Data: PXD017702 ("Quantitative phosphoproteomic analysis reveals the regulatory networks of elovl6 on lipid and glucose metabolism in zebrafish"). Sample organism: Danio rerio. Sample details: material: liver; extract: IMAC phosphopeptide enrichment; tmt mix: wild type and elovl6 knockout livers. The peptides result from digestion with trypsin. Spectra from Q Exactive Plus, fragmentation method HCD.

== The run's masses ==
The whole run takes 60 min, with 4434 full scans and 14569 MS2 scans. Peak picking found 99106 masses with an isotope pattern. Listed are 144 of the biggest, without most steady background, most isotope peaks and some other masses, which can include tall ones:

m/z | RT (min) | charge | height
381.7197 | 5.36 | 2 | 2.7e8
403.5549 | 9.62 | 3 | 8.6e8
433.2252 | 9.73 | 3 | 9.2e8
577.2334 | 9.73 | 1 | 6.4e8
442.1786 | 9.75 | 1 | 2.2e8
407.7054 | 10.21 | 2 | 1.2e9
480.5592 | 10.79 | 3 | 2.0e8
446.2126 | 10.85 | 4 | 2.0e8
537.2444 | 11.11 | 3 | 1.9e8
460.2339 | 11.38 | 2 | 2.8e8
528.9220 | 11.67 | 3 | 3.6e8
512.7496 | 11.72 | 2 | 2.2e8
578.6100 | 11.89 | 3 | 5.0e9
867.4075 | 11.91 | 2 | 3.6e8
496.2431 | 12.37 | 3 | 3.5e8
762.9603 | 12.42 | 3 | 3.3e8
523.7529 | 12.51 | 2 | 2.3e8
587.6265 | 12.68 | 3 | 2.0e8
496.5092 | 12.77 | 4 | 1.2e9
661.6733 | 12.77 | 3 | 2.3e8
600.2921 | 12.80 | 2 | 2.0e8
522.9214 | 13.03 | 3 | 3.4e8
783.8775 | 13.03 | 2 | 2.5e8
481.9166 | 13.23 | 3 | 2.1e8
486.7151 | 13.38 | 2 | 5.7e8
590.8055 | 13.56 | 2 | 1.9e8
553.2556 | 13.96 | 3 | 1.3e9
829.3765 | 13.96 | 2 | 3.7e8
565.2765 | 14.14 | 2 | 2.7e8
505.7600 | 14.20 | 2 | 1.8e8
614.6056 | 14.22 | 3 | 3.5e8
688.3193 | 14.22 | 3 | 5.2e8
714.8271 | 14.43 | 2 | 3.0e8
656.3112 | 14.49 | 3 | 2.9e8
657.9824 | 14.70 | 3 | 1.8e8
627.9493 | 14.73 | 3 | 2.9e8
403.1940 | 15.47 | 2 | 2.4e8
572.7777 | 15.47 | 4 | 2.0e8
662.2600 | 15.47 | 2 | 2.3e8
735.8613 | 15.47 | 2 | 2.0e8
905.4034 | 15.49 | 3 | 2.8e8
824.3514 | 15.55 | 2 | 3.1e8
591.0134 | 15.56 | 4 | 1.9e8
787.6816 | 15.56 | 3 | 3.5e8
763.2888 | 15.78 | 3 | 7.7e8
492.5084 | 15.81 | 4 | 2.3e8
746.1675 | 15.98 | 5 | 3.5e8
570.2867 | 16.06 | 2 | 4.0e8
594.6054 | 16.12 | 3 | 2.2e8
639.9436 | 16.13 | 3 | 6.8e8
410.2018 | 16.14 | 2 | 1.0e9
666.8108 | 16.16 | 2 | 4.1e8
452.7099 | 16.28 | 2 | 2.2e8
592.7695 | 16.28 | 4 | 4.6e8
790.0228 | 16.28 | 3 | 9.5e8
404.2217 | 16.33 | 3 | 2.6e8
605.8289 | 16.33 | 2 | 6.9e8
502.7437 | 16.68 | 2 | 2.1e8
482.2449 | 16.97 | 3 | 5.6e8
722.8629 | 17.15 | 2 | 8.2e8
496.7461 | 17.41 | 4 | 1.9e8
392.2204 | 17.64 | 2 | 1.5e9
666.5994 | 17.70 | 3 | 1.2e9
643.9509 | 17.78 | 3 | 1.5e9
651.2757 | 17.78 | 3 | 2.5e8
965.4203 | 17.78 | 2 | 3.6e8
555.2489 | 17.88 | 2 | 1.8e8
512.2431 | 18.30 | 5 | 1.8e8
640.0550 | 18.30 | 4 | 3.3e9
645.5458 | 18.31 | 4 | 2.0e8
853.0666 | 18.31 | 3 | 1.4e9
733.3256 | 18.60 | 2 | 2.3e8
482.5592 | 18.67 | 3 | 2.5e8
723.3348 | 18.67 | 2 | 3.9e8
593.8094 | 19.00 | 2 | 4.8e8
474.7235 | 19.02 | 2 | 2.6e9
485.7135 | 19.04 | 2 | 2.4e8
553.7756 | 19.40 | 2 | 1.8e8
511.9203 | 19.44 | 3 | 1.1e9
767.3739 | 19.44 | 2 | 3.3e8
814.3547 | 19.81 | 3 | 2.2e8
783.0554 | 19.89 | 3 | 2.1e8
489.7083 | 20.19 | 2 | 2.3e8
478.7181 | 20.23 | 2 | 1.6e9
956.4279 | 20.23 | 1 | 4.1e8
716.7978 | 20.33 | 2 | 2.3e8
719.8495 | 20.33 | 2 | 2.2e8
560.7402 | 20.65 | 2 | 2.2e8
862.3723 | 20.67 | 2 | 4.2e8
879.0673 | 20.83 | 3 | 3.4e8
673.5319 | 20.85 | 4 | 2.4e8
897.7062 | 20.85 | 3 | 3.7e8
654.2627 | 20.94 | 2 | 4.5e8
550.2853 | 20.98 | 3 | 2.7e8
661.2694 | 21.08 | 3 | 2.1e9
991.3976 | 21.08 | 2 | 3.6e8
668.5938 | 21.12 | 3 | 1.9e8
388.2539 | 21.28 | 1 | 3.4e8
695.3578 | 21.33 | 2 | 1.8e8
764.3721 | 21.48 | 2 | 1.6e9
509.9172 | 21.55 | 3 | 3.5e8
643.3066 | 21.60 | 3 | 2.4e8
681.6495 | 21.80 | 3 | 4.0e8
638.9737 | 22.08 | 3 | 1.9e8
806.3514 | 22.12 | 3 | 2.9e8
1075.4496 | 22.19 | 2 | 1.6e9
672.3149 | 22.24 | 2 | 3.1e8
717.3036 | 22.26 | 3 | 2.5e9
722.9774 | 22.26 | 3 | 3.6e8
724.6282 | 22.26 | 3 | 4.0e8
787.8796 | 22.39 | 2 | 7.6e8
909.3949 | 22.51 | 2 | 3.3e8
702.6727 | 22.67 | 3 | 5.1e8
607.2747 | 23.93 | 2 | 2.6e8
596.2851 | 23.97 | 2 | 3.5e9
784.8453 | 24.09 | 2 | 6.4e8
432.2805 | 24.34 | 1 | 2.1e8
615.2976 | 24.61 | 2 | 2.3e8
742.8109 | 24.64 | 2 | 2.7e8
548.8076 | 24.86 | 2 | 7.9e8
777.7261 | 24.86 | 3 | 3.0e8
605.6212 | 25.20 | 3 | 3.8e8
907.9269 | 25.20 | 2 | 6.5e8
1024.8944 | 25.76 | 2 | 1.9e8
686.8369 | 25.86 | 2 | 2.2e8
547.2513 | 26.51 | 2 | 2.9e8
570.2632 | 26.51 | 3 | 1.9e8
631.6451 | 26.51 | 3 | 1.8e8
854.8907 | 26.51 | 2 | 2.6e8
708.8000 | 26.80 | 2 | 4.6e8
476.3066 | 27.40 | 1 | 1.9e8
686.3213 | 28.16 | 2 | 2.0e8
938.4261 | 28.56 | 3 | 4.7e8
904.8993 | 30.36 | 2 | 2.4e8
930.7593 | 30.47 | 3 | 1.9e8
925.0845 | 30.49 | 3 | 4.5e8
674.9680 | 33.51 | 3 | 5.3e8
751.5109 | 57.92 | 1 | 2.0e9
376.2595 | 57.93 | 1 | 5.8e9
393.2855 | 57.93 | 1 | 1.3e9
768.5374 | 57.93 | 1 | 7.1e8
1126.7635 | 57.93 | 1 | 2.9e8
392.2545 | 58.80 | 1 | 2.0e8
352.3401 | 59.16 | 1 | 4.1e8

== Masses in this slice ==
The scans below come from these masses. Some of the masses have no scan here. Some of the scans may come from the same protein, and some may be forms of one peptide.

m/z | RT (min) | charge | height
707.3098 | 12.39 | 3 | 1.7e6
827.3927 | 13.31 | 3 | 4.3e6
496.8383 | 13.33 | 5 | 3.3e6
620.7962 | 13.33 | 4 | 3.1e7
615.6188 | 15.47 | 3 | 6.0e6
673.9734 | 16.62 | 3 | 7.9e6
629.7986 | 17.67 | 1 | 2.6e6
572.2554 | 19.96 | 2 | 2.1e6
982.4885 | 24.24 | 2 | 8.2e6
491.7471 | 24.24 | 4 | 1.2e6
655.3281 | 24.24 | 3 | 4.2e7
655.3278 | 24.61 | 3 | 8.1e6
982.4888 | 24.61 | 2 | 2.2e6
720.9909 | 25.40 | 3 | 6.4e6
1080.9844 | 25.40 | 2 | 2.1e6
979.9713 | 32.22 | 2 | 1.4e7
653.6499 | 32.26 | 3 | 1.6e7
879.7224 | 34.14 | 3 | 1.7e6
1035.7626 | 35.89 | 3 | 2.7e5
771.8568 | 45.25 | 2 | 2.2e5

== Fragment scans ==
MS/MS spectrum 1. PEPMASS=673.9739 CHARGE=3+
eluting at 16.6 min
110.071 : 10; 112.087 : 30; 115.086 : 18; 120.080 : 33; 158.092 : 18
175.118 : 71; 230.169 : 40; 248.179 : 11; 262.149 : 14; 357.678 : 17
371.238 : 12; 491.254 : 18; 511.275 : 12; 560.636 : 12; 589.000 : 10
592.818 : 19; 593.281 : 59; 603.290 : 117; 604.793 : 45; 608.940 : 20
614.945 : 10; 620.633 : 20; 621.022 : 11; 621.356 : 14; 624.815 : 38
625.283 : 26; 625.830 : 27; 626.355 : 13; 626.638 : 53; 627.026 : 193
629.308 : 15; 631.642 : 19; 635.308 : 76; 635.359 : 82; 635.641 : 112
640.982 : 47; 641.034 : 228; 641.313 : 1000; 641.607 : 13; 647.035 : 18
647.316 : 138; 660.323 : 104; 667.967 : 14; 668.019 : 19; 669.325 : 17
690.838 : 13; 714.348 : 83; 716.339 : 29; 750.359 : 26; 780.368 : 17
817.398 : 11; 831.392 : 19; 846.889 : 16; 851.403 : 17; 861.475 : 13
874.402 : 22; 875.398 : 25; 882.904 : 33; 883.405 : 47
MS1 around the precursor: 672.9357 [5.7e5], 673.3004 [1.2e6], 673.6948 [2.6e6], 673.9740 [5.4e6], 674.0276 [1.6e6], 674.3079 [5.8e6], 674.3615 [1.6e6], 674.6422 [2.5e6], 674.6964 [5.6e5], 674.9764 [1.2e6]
Peptide matches: {"(tmt)-SGNDFTNSRPGS(ph)QTSR": "95%"}
Identified fragments:
112.087 immonium R-NH3
120.080 immonium F
158.092 y1-NH3
175.118 y1
230.169 cleaved tag
262.149 y2
357.678 y7-H3PO4^2
491.254 y4
603.290 b4
604.793 b9^2
641.313 parent-H3PO4^3
660.323 y12-H3PO4^2
667.967 parent-H2O^3
714.348 y7-H3PO4
716.339 b12-H3PO4^2
750.359 b5
780.368 b13-H3PO4^2
851.403 b6
874.402 b15-H3PO4^2

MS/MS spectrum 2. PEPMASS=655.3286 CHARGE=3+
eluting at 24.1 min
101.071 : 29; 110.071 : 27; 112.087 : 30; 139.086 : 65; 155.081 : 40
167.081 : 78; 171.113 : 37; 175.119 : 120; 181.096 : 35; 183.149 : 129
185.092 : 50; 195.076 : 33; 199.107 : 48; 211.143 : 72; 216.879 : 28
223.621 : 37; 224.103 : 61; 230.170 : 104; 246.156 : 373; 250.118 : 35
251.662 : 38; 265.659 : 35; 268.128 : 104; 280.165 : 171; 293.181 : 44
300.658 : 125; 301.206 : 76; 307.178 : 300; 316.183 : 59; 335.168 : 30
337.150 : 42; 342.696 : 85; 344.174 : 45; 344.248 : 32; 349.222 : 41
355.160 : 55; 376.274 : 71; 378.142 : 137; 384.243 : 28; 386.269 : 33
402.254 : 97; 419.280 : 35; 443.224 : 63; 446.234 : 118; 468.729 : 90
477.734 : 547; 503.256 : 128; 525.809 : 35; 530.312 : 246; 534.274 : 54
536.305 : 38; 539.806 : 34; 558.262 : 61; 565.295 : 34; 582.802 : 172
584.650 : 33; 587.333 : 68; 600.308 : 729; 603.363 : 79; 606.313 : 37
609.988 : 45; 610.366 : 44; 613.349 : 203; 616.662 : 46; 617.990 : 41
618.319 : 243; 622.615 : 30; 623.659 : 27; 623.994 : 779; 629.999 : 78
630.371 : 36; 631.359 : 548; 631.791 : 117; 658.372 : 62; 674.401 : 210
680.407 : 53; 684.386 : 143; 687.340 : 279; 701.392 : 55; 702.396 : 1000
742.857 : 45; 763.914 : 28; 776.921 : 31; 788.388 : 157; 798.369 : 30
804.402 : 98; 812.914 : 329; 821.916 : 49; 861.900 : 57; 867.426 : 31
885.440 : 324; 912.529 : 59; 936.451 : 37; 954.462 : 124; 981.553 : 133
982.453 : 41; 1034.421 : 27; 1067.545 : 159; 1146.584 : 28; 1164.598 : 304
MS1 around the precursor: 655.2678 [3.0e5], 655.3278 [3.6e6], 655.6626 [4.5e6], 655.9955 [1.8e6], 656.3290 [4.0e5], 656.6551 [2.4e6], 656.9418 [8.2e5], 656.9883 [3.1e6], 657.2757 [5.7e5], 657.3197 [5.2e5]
Peptide matches: {"(tmt)-ATQTAPLS(ph)PTSPGPSSR": "99%"}
Identified fragments:
101.071 immonium Q
112.087 immonium R-NH3
155.081 int(PG)
167.081 int(SP-H2O)
171.113 int(PT-CO)
175.119 y1
181.096 int(PT-H2O)
183.149 int(PL-CO)
185.092 int(SP)
199.107 int(PT)
211.143 int(PL)
223.621 y4^2
230.170 cleaved tag
300.658 y6^2
301.206 b1
335.168 y7-H2O^2
344.174 y7^2
378.142 int(PLS(ph))
384.243 b2-H2O
402.254 b2
443.224 y9^2
446.234 y4
477.734 y10-H3PO4^2
503.256 y5
530.312 b3
534.274 y11-H3PO4^2
582.802 y12-H3PO4^2
600.308 y6
603.363 a4
613.349 b4-H2O
618.319 y13-H3PO4^2
631.359 b4
631.791 y12^2
674.401 a5
684.386 b5-H2O
687.340 y7
702.396 b5
788.388 y8
867.426 y9-H2O
885.440 y9
912.529 b7
954.462 y10-H3PO4
981.553 b8-H3PO4
1034.421 y10-H2O
1067.545 y11-H3PO4
1164.598 y12-H3PO4

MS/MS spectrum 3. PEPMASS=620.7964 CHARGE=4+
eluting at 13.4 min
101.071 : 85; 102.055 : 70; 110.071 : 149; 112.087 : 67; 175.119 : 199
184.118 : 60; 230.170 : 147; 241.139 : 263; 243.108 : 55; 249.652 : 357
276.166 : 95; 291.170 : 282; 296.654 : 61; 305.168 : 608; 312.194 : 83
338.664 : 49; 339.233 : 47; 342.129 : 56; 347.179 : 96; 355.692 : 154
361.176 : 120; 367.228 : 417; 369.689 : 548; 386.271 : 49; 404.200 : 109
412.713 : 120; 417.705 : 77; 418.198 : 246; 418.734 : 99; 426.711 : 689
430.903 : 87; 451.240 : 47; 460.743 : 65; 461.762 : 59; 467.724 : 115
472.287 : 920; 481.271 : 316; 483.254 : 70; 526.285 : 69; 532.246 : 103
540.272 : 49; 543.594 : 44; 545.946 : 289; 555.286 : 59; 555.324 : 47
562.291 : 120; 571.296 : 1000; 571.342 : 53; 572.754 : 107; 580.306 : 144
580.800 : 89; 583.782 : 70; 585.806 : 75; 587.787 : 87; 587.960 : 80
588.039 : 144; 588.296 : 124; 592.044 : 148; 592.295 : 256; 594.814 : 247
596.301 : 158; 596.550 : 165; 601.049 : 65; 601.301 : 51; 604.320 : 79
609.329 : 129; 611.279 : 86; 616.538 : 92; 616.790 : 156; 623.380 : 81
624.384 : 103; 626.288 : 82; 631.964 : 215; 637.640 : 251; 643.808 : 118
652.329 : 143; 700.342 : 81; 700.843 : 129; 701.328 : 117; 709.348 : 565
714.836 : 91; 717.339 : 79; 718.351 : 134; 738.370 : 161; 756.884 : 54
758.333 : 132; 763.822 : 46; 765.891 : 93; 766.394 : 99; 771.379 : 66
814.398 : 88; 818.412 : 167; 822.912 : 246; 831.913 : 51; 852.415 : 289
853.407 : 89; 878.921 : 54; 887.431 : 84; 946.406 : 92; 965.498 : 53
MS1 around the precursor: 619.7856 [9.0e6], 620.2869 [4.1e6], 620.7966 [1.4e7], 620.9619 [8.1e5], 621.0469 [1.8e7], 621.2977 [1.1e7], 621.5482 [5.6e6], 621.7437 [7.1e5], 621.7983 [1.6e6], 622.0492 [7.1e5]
Peptide matches: {"(tmt)-HNQENINDHERPNT(ph)PVTR": "99%"}
Identified fragments:
101.071 immonium Q
102.055 immonium E
110.071 immonium H
112.087 immonium R-NH3
175.119 y1
184.118 b1^2
230.170 cleaved tag
241.139 b2^2
243.108 int(NQ)
276.166 y2
296.654 b3-NH3^2
305.168 b3^2
339.233 a1
361.176 b4-NH3^2
367.228 b1
369.689 b4^2
417.705 b5-H2O^2
418.198 b5-NH3^2
426.711 b5^2
461.762 y8-H3PO4^2
472.287 y4
481.271 b2
483.254 b6^2
526.285 y9-H3PO4^2
540.272 b7^2
555.324 y5-H3PO4
594.814 y10-H3PO4^2
596.301 parent-H3PO4^4
596.550 parent-H3PO4^4 M+1
609.329 b3
616.538 parent-NH3^4
616.790 parent-NH3^4 M+1
643.808 y10^2
652.329 y11-H3PO4^2
709.348 y12-H3PO4^2
738.370 b4
758.333 y12^2
765.891 y13-H3PO4^2
766.394 y13-H3PO4^2 M+1
822.912 y14-H3PO4^2
852.415 b5
887.431 y15-H3PO4^2
965.498 b6

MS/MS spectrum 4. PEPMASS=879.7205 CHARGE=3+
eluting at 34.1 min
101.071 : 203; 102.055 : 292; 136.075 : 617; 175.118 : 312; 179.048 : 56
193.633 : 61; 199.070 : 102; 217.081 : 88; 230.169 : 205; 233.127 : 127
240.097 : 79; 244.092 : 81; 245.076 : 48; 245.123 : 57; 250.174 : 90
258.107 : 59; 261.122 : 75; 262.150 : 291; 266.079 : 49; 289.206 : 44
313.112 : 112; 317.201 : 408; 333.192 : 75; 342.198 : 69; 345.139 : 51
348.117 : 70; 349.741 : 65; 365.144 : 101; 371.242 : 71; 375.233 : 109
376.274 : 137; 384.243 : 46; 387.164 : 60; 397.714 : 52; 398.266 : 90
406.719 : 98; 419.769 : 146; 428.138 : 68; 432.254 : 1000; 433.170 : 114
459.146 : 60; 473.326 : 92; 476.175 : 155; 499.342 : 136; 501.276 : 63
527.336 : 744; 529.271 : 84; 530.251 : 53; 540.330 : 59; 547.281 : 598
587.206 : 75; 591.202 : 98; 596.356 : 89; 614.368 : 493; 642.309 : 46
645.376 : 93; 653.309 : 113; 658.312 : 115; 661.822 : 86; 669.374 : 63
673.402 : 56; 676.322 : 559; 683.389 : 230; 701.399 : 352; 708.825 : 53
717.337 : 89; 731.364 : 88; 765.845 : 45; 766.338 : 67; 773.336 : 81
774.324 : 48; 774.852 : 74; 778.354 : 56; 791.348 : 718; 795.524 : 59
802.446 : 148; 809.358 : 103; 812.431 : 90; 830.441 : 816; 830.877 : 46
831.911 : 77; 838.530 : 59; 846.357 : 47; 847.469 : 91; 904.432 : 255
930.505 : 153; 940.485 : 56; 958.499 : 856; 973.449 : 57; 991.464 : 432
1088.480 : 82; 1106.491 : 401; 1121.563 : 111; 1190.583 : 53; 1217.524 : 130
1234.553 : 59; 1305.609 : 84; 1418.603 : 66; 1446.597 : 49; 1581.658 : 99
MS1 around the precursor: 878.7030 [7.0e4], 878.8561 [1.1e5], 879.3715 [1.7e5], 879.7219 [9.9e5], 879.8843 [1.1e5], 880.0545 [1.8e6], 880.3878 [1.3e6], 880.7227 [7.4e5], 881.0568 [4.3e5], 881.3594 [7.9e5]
Peptide matches: {"(tmt)-SPISSEQYS(ph)DQDSLDEN(deam)GLSR": "90%"}
Identified fragments:
101.071 immonium Q
102.055 immonium E
136.075 immonium Y
175.118 y1
199.070 int(SE-H2O)
217.081 int(SE)
230.169 cleaved tag
240.097 int(EQ-H2O)
244.092 int(DQ)
245.076 int(DE)
245.123 y2-NH3
258.107 int(EQ)
262.150 y2
289.206 a1
317.201 b1
345.139 int(SEQ)
375.233 y3
432.254 y4
499.342 a3
527.336 b3
529.271 y5-H2O
530.251 y5-NH3
547.281 y5
596.356 b4-H2O
614.368 b4
642.309 int(PISSEQ)
658.312 y6-H2O
673.402 a5
676.322 y6
683.389 b5-H2O
701.399 b5
773.336 y7-H2O
774.324 y7-NH3
791.348 y7
802.446 a6
812.431 b6-H2O
830.441 b6
904.432 y8
930.505 a7
940.485 b7-H2O
958.499 b7
973.449 y9-H2O
991.464 y9
1088.480 y10-H2O
1106.491 y10
1121.563 b8
1190.583 b9-H3PO4
1217.524 y11-NH3
1234.553 y11
1305.609 b10-H3PO4
1418.603 y13-H3PO4
1581.658 y14-H3PO4

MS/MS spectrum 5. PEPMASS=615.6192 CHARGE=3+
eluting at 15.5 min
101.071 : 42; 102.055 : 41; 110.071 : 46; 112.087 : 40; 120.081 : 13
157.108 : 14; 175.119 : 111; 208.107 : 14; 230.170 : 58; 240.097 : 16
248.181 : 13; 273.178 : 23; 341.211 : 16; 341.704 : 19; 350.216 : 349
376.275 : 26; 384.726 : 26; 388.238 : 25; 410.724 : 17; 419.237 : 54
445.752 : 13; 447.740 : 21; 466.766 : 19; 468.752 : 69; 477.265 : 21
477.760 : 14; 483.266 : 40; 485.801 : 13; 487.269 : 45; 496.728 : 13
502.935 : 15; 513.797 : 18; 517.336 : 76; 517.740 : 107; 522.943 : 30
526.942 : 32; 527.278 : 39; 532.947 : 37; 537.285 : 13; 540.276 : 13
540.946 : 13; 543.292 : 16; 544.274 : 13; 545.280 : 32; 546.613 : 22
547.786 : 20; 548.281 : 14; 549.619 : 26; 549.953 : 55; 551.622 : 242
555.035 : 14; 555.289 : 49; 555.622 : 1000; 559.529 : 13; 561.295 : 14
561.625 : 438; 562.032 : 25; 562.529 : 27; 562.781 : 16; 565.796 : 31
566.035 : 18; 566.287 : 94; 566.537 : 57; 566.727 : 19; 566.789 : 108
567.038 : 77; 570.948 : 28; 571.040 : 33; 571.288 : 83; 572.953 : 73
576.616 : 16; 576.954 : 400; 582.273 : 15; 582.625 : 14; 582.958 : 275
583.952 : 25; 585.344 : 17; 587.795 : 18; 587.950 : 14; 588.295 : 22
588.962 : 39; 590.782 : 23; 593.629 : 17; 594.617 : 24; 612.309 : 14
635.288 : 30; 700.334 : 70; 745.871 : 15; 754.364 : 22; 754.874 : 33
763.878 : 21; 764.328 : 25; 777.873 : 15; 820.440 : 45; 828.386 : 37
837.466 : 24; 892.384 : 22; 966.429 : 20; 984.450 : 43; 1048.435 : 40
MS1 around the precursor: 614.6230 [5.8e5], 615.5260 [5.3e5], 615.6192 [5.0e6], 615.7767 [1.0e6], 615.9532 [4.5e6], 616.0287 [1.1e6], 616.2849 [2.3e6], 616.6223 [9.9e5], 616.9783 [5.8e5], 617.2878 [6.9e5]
Peptide matches: {"(tmt)-M(ox)EEEQSS(ph)PGTLRR": "45%"}
Identified fragments:
101.071 immonium Q
102.055 immonium E
112.087 immonium R-NH3
157.108 y1-H2O
175.119 y1
230.170 cleaved tag
273.178 y4^2
341.211 y6-H2O^2
341.704 y6-NH3^2
350.216 y6^2
384.726 y7-H3PO4^2
571.288 b3-CH4SO
582.958 parent-H3PO4^3
585.344 y5-NH3
635.288 b3
700.334 b4-CH4SO
764.328 b4
828.386 b5-CH4SO
892.384 b5
1048.435 b7-H3PO4

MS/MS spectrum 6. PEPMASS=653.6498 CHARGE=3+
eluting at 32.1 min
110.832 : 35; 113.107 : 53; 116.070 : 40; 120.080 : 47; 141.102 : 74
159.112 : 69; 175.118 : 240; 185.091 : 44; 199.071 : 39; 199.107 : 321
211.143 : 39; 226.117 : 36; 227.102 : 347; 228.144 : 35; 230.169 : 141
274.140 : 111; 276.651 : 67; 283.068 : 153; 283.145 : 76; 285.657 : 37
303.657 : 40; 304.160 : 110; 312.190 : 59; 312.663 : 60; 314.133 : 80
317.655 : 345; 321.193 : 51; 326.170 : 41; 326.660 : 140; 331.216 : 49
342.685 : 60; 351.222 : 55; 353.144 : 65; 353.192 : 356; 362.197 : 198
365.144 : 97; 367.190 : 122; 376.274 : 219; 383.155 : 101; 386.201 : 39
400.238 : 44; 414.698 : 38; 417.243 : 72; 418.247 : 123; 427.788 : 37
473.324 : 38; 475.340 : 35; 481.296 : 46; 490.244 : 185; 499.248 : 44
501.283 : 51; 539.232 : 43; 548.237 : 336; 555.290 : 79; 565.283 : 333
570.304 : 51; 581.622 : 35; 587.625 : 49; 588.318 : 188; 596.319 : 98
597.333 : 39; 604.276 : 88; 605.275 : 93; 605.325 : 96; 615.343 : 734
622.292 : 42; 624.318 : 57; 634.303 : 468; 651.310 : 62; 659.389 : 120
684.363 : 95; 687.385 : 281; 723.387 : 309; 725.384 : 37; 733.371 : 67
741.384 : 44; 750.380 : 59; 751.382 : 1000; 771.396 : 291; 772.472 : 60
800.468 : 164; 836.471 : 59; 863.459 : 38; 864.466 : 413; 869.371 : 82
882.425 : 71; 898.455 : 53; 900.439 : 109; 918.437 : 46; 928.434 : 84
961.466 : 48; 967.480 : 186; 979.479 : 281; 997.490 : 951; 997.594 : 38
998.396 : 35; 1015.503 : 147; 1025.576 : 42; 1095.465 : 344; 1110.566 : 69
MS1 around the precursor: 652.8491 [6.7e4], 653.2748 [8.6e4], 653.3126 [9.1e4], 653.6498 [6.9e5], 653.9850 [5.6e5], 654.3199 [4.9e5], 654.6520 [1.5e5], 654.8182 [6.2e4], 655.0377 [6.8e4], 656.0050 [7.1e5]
Peptide matches: {"(tmt)-TSM(ox)SVIPESS(ph)PTLER": "98%"}
Identified fragments:
175.118 y1
199.107 int(PT)
211.143 int(IP)
227.102 int(PE)
230.169 cleaved tag
304.160 y2
312.190 int(PTL)
314.133 int(PES)
331.216 b1
342.685 y6-H3PO4^2
386.201 y7-H3PO4^2
400.238 b2-H2O
417.243 y3
418.247 b2
499.248 y9-H3PO4^2
501.283 b3-CH4SO
539.232 y9-H2O^2
548.237 y9^2
565.283 b3
588.318 b4-CH4SO
597.333 y5-H2O
605.325 y11-H3PO4^2
615.343 y5
634.303 b4-H2O
684.363 y6-H3PO4
687.385 b5-CH4SO
723.387 a5
733.371 b5-H2O
751.382 b5
771.396 y7-H3PO4
800.468 b6-CH4SO
836.471 a6
864.466 b6
869.371 y7
900.439 y8-H3PO4
997.490 y9-H3PO4
1095.465 y9
1110.566 y10-H3PO4

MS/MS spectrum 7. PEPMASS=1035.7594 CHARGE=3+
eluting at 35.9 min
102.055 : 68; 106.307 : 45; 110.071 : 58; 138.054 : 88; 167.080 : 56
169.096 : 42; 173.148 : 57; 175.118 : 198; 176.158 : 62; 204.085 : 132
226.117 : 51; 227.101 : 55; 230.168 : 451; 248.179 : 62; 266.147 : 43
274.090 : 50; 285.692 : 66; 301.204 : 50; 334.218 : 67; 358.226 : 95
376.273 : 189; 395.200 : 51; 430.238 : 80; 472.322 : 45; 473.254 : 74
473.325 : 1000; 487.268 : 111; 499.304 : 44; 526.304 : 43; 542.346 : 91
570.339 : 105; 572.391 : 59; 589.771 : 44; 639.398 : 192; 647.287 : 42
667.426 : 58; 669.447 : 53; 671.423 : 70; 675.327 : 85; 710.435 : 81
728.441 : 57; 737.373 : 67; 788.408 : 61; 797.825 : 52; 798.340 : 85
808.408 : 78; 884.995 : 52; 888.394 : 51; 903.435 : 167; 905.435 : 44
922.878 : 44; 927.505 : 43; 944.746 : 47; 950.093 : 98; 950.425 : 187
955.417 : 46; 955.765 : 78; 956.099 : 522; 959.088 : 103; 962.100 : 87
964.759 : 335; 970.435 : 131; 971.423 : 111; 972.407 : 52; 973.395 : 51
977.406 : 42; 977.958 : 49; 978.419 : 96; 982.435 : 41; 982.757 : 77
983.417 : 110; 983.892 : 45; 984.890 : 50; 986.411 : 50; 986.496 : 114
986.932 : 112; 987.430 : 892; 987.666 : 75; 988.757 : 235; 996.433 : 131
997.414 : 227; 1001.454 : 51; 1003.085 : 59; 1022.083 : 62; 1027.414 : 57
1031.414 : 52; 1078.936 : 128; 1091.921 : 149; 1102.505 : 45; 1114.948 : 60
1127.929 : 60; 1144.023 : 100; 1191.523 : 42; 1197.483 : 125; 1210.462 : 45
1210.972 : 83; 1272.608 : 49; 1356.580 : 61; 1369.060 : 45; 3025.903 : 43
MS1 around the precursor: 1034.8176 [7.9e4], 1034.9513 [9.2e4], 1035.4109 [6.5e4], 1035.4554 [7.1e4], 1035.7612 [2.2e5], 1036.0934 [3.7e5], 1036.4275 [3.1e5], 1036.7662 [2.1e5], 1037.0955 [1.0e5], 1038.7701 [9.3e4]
Peptide matches: unassigned

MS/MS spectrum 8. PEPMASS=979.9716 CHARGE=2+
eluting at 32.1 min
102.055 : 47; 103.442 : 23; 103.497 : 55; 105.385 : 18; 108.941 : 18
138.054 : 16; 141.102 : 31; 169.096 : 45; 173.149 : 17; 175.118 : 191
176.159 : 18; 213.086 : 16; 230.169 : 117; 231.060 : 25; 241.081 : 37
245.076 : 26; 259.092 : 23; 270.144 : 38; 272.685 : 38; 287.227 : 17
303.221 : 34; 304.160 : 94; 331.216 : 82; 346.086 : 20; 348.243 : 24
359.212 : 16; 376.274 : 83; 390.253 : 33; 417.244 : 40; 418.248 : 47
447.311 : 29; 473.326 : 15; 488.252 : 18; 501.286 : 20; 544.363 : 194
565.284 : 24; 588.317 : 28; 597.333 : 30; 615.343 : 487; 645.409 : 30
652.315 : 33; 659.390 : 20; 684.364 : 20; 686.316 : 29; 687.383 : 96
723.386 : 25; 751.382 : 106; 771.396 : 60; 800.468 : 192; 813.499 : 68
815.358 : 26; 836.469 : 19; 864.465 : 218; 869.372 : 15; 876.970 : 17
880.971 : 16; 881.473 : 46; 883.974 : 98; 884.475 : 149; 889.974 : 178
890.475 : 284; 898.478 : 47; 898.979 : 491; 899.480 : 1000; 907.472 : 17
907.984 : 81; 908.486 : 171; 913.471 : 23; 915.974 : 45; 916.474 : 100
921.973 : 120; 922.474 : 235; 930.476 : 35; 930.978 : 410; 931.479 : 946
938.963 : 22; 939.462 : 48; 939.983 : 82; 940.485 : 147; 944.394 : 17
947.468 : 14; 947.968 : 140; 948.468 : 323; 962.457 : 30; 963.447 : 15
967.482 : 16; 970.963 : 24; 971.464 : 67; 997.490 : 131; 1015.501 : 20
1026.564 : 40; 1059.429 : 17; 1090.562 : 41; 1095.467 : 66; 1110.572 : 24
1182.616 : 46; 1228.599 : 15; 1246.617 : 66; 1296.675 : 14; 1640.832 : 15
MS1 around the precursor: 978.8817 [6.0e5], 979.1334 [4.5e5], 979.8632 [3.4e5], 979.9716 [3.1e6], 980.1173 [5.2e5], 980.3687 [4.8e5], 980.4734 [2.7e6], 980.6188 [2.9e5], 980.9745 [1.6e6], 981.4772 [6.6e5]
The same neutral mass as scan 6, in a different charge state and at about the same time. Recurring here: scan 6's b5, b6, y1, y2, y3, y5, y7 and y9.
Peptide matches: {"(tmt)-TSM(ox)SVIPESS(ph)PTLER": "95%"}
Identified fragments:
102.055 immonium E
175.118 y1
230.169 cleaved tag
303.221 a1
304.160 y2
331.216 b1
390.253 a2
417.244 y3
418.248 b2
501.286 b3-CH4SO
565.284 b3
588.317 b4-CH4SO
597.333 y5-H2O
615.343 y5
652.315 b4
684.364 y6-H3PO4
687.383 b5-CH4SO
723.386 a5
751.382 b5
771.396 y7-H3PO4
800.468 b6-CH4SO
836.469 a6
864.465 b6
869.372 y7
930.978 parent-H3PO4^2
947.968 parent-CH4SO^2
970.963 parent-H2O^2
997.490 y9-H3PO4
1026.564 b8-CH4SO
1090.562 b8
1095.467 y9
1110.572 y10-H3PO4
1246.617 b10-H3PO4
1296.675 y12-H3PO4

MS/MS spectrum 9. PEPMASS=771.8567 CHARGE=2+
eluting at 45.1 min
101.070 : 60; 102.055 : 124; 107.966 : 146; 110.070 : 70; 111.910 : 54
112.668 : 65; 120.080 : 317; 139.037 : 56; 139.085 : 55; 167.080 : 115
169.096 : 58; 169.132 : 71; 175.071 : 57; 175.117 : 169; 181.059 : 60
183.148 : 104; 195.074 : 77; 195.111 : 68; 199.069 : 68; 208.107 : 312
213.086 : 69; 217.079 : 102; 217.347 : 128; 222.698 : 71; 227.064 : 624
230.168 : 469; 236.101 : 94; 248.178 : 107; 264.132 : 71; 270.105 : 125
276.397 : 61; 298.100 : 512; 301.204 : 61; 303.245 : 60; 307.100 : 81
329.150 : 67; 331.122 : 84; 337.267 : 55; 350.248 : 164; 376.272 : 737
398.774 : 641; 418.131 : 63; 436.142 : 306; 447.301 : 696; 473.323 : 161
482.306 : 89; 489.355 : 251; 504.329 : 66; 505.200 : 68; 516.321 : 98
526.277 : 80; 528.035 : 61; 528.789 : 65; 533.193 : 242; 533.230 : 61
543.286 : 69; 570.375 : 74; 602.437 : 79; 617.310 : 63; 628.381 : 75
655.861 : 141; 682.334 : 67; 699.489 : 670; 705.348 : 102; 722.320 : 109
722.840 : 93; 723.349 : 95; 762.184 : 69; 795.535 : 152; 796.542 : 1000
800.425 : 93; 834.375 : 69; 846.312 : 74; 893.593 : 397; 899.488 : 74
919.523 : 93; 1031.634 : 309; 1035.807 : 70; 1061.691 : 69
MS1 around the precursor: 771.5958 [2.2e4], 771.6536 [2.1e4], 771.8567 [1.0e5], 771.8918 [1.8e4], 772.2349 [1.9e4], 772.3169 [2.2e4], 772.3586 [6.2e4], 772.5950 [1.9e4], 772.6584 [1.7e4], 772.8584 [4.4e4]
Peptide matches: {"(ac)-S(ph)DASS(ph)PPPLIK(tmt)": "70%", "(ac)-S(ph)DAS(ph)SPPPLIK(tmt)": "25%"}
The site of the modification is ambiguous.
Identified fragments for the leading candidate:
195.111 int(PP)
227.064 b2-H3PO4
230.168 cleaved tag
298.100 b3-H3PO4
376.272 y1
398.774 y5^2
447.301 y6^2
489.355 y2
602.437 y3
699.489 y4
796.542 y5
893.593 y6

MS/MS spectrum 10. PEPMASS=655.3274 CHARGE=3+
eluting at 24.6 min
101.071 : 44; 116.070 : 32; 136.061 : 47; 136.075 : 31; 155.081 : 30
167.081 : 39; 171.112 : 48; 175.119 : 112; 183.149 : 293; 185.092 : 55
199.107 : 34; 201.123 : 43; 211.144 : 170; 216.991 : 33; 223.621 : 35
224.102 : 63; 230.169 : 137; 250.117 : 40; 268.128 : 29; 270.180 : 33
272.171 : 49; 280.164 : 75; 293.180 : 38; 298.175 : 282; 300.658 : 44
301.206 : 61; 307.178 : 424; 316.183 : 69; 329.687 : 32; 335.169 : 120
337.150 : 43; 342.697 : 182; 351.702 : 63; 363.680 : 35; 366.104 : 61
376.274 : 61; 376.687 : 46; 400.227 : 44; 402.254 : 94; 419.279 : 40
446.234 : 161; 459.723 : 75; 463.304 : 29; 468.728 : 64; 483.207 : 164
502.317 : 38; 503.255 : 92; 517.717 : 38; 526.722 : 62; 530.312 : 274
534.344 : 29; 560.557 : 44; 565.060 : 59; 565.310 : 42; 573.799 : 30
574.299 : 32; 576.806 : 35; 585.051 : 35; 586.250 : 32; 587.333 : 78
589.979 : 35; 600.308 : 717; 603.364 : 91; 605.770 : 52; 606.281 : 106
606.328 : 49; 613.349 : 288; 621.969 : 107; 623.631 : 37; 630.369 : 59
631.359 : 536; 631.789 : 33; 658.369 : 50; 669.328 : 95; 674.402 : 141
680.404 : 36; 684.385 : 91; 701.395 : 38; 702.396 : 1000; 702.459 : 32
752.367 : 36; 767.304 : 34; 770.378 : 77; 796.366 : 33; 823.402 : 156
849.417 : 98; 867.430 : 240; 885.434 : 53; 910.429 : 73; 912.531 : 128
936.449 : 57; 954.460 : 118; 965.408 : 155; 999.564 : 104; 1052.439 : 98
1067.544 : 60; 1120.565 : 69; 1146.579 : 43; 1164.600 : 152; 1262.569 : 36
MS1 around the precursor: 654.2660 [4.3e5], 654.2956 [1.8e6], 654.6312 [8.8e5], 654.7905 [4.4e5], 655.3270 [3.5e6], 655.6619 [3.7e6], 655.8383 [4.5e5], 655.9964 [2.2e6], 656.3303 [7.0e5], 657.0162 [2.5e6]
Same precursor as scan 2. A modification may sit on another residue here, which would move the fragments between the two sites. The peaks in common include scan 2's b7, y1, y4, y4^2, y5, y6, y6^2 and y12^2.
Peptide matches: {"(tmt)-ATQTAPLSPTS(ph)PGPSSR": "99%"}
Identified fragments:
101.071 immonium Q
155.081 int(PG)
167.081 int(SP-H2O)
171.112 int(PT-CO)
175.119 y1
183.149 int(PL-CO)
185.092 int(SP)
199.107 int(PT)
201.123 int(LS)
211.144 int(PL)
223.621 y4^2
230.169 cleaved tag
280.164 int(PLS-H2O)
298.175 int(PLS)
300.658 y6^2
301.206 b1
335.169 y7-H3PO4^2
366.104 int(PTS(ph))
402.254 b2
446.234 y4
483.207 y9^2
502.317 a3
503.255 y5
517.717 y10-H2O^2
526.722 y10^2
530.312 b3
600.308 y6
603.364 a4
613.349 b4-H2O
631.359 b4
631.789 y12^2
669.328 y7-H3PO4
674.402 a5
684.385 b5-H2O
702.396 b5
767.304 y7
770.378 y8-H3PO4
867.430 y9-H3PO4
912.531 b7
954.460 y10-H3PO4
965.408 y9
999.564 b8
1052.439 y10
1067.544 y11-H3PO4
1164.600 y12-H3PO4
1262.569 y12

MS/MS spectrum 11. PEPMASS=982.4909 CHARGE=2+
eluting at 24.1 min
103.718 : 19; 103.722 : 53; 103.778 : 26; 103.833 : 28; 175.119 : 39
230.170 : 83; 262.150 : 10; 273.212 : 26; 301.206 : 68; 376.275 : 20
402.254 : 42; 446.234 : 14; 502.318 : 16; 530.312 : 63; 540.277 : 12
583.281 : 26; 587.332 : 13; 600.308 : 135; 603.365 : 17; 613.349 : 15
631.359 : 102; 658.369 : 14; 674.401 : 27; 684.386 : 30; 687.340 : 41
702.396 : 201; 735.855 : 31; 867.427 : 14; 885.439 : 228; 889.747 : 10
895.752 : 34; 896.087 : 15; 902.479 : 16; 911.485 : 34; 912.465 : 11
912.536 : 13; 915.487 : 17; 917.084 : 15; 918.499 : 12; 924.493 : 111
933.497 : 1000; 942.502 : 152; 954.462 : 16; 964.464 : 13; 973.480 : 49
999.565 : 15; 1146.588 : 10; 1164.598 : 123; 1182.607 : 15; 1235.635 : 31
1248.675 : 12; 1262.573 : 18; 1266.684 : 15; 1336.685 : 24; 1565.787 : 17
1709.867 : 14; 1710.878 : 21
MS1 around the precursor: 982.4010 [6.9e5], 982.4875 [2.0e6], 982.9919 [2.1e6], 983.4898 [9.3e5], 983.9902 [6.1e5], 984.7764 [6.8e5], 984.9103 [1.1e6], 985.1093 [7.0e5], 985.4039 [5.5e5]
Same neutral mass as scan 2, at another charge and at about the same time. Shared peaks include that scan's b4, b5, b7, y1, y4, y6, y7 and y9.
Peptide matches: {"(tmt)-ATQTAPLS(ph)PTSPGPSSR": "95%"}
Identified fragments:
175.119 y1
230.170 cleaved tag
262.150 y2
273.212 a1
301.206 b1
402.254 b2
446.234 y4
502.318 a3
530.312 b3
583.281 y6-NH3
600.308 y6
603.365 a4
613.349 b4-H2O
631.359 b4
674.401 a5
684.386 b5-H2O
687.340 y7
702.396 b5
867.427 y9-H2O
885.439 y9
912.536 b7
933.497 parent-H3PO4^2
954.462 y10-H3PO4
973.480 parent-H2O^2
1164.598 y12-H3PO4
1235.635 y13-H3PO4
1262.573 y12
1266.684 b11-H3PO4
1336.685 y14-H3PO4
1565.787 y16-H3PO4

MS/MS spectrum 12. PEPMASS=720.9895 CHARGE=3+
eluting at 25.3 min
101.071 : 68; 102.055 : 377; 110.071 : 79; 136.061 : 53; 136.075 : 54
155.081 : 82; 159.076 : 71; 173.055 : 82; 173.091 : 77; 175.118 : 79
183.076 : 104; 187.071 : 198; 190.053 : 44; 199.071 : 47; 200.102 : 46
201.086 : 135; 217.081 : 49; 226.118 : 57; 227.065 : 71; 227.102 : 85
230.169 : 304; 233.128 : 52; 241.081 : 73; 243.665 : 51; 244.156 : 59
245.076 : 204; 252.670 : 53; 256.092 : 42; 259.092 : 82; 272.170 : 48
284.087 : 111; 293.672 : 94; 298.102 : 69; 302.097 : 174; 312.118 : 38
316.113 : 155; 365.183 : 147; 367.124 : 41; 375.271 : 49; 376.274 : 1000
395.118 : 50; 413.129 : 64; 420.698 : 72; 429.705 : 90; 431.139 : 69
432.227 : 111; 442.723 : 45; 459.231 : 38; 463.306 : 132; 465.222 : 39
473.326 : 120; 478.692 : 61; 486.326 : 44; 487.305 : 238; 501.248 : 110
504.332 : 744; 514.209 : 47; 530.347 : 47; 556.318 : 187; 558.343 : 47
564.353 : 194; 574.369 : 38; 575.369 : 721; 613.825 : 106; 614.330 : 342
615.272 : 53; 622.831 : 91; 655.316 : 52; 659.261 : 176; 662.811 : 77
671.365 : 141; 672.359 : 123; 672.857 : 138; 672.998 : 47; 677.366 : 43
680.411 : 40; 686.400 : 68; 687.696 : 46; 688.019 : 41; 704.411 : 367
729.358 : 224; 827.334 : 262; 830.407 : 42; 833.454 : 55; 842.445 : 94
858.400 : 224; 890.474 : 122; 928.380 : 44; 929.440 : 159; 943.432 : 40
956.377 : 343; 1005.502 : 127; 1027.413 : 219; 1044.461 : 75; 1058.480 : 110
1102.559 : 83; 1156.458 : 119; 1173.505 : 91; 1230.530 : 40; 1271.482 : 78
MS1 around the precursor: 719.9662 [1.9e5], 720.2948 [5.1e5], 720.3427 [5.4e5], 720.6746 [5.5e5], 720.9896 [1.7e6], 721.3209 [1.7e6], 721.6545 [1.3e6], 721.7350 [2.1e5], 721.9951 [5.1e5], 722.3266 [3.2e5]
Peptide matches: {"(tmt)-SDS(ph)LDEAEDGEEAQK(tmt)": "95%"}
Identified fragments:
101.071 immonium Q
102.055 immonium E
159.076 int(GE-CO)
173.055 int(DG)
173.091 int(EA-CO)
183.076 int(EA-H2O)
187.071 int(GE)
200.102 int(AQ)
201.086 int(EA)
217.081 int(DE-CO)
227.065 int(DE-H2O)
230.169 cleaved tag
241.081 int(EE-H2O)
244.156 y2-NH3^2
245.076 int(DE)
252.670 y2^2
259.092 int(EE)
284.087 int(EDG-H2O)
298.102 int(DEA-H2O)
302.097 int(EDG)
316.113 int(DEA)
376.274 y1
431.139 int(EDGE)
432.227 b2
487.305 y2-NH3
501.248 b3-H3PO4
504.332 y2
558.343 y3-NH3
575.369 y3
614.330 b4-H3PO4
686.400 y4-H2O
704.411 y4
729.358 b5-H3PO4
827.334 b5
833.454 y5
858.400 b6-H3PO4
890.474 y6
928.380 a6
929.440 b7-H3PO4
956.377 b6
1005.502 y7
1027.413 b7
1058.480 b8-H3PO4
1156.458 b8
1173.505 b9-H3PO4
1230.530 b10-H3PO4
1271.482 b9

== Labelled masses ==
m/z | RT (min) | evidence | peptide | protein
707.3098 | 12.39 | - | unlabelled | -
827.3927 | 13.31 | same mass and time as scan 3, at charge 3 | (tmt)-HNQENINDHERPNT(ph)PVTR | RNA polymerase II elongation factor ELL2 (F1RAF7)
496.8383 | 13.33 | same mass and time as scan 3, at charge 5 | (tmt)-HNQENINDHERPNT(ph)PVTR | RNA polymerase II elongation factor ELL2 (F1RAF7)
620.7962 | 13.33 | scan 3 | (tmt)-HNQENINDHERPNT(ph)PVTR | RNA polymerase II elongation factor ELL2 (F1RAF7)
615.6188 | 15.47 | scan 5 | (tmt)-M(ox)EEEQSS(ph)PGTLRR (only a guess) | tns3.2, if the peptide is right
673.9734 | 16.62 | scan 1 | (tmt)-SGNDFTNSRPGS(ph)QTSR | tns3.2
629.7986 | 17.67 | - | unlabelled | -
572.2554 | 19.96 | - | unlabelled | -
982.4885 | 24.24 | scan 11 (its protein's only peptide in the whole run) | (tmt)-ATQTAPLS(ph)PTSPGPSSR | bltp3b (rests on one peptide)
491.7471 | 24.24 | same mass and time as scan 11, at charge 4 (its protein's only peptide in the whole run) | (tmt)-ATQTAPLS(ph)PTSPGPSSR | bltp3b (rests on one peptide)
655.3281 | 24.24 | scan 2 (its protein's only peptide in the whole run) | (tmt)-ATQTAPLS(ph)PTSPGPSSR | bltp3b (rests on one peptide)
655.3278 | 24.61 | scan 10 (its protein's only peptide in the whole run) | (tmt)-ATQTAPLSPTS(ph)PGPSSR | bltp3b (rests on one peptide)
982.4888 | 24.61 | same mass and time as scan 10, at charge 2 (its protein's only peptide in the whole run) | (tmt)-ATQTAPLSPTS(ph)PGPSSR | bltp3b (rests on one peptide)
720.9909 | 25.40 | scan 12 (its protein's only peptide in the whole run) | (tmt)-SDS(ph)LDEAEDGEEAQK(tmt) | pi4kab (rests on one peptide)
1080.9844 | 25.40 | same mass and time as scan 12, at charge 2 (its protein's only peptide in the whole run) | (tmt)-SDS(ph)LDEAEDGEEAQK(tmt) | pi4kab (rests on one peptide)
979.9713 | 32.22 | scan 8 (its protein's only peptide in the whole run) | (tmt)-TSM(ox)SVIPESS(ph)PTLER | baiap2l1a (rests on one peptide)
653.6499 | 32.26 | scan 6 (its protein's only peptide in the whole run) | (tmt)-TSM(ox)SVIPESS(ph)PTLER | baiap2l1a (rests on one peptide)
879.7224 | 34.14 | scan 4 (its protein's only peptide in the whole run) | (tmt)-SPISSEQYS(ph)DQDSLDEN(deam)GLSR | baiap2l1a (rests on one peptide)
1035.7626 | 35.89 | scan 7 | unlabelled | -
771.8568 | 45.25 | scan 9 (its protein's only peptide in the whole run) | (ac)-S(ph)DASS(ph)PPPLIK(tmt) (site uncertain) | etv7 (rests on one peptide)

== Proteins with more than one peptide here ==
- Scans 4, 6 and 8: 2 peptides of BAR/IMD domain-containing adapter protein 2-like 1 (baiap2l1a, E7F8C7). These scans cover residues 247-261 and 296-316 of its 485 residues.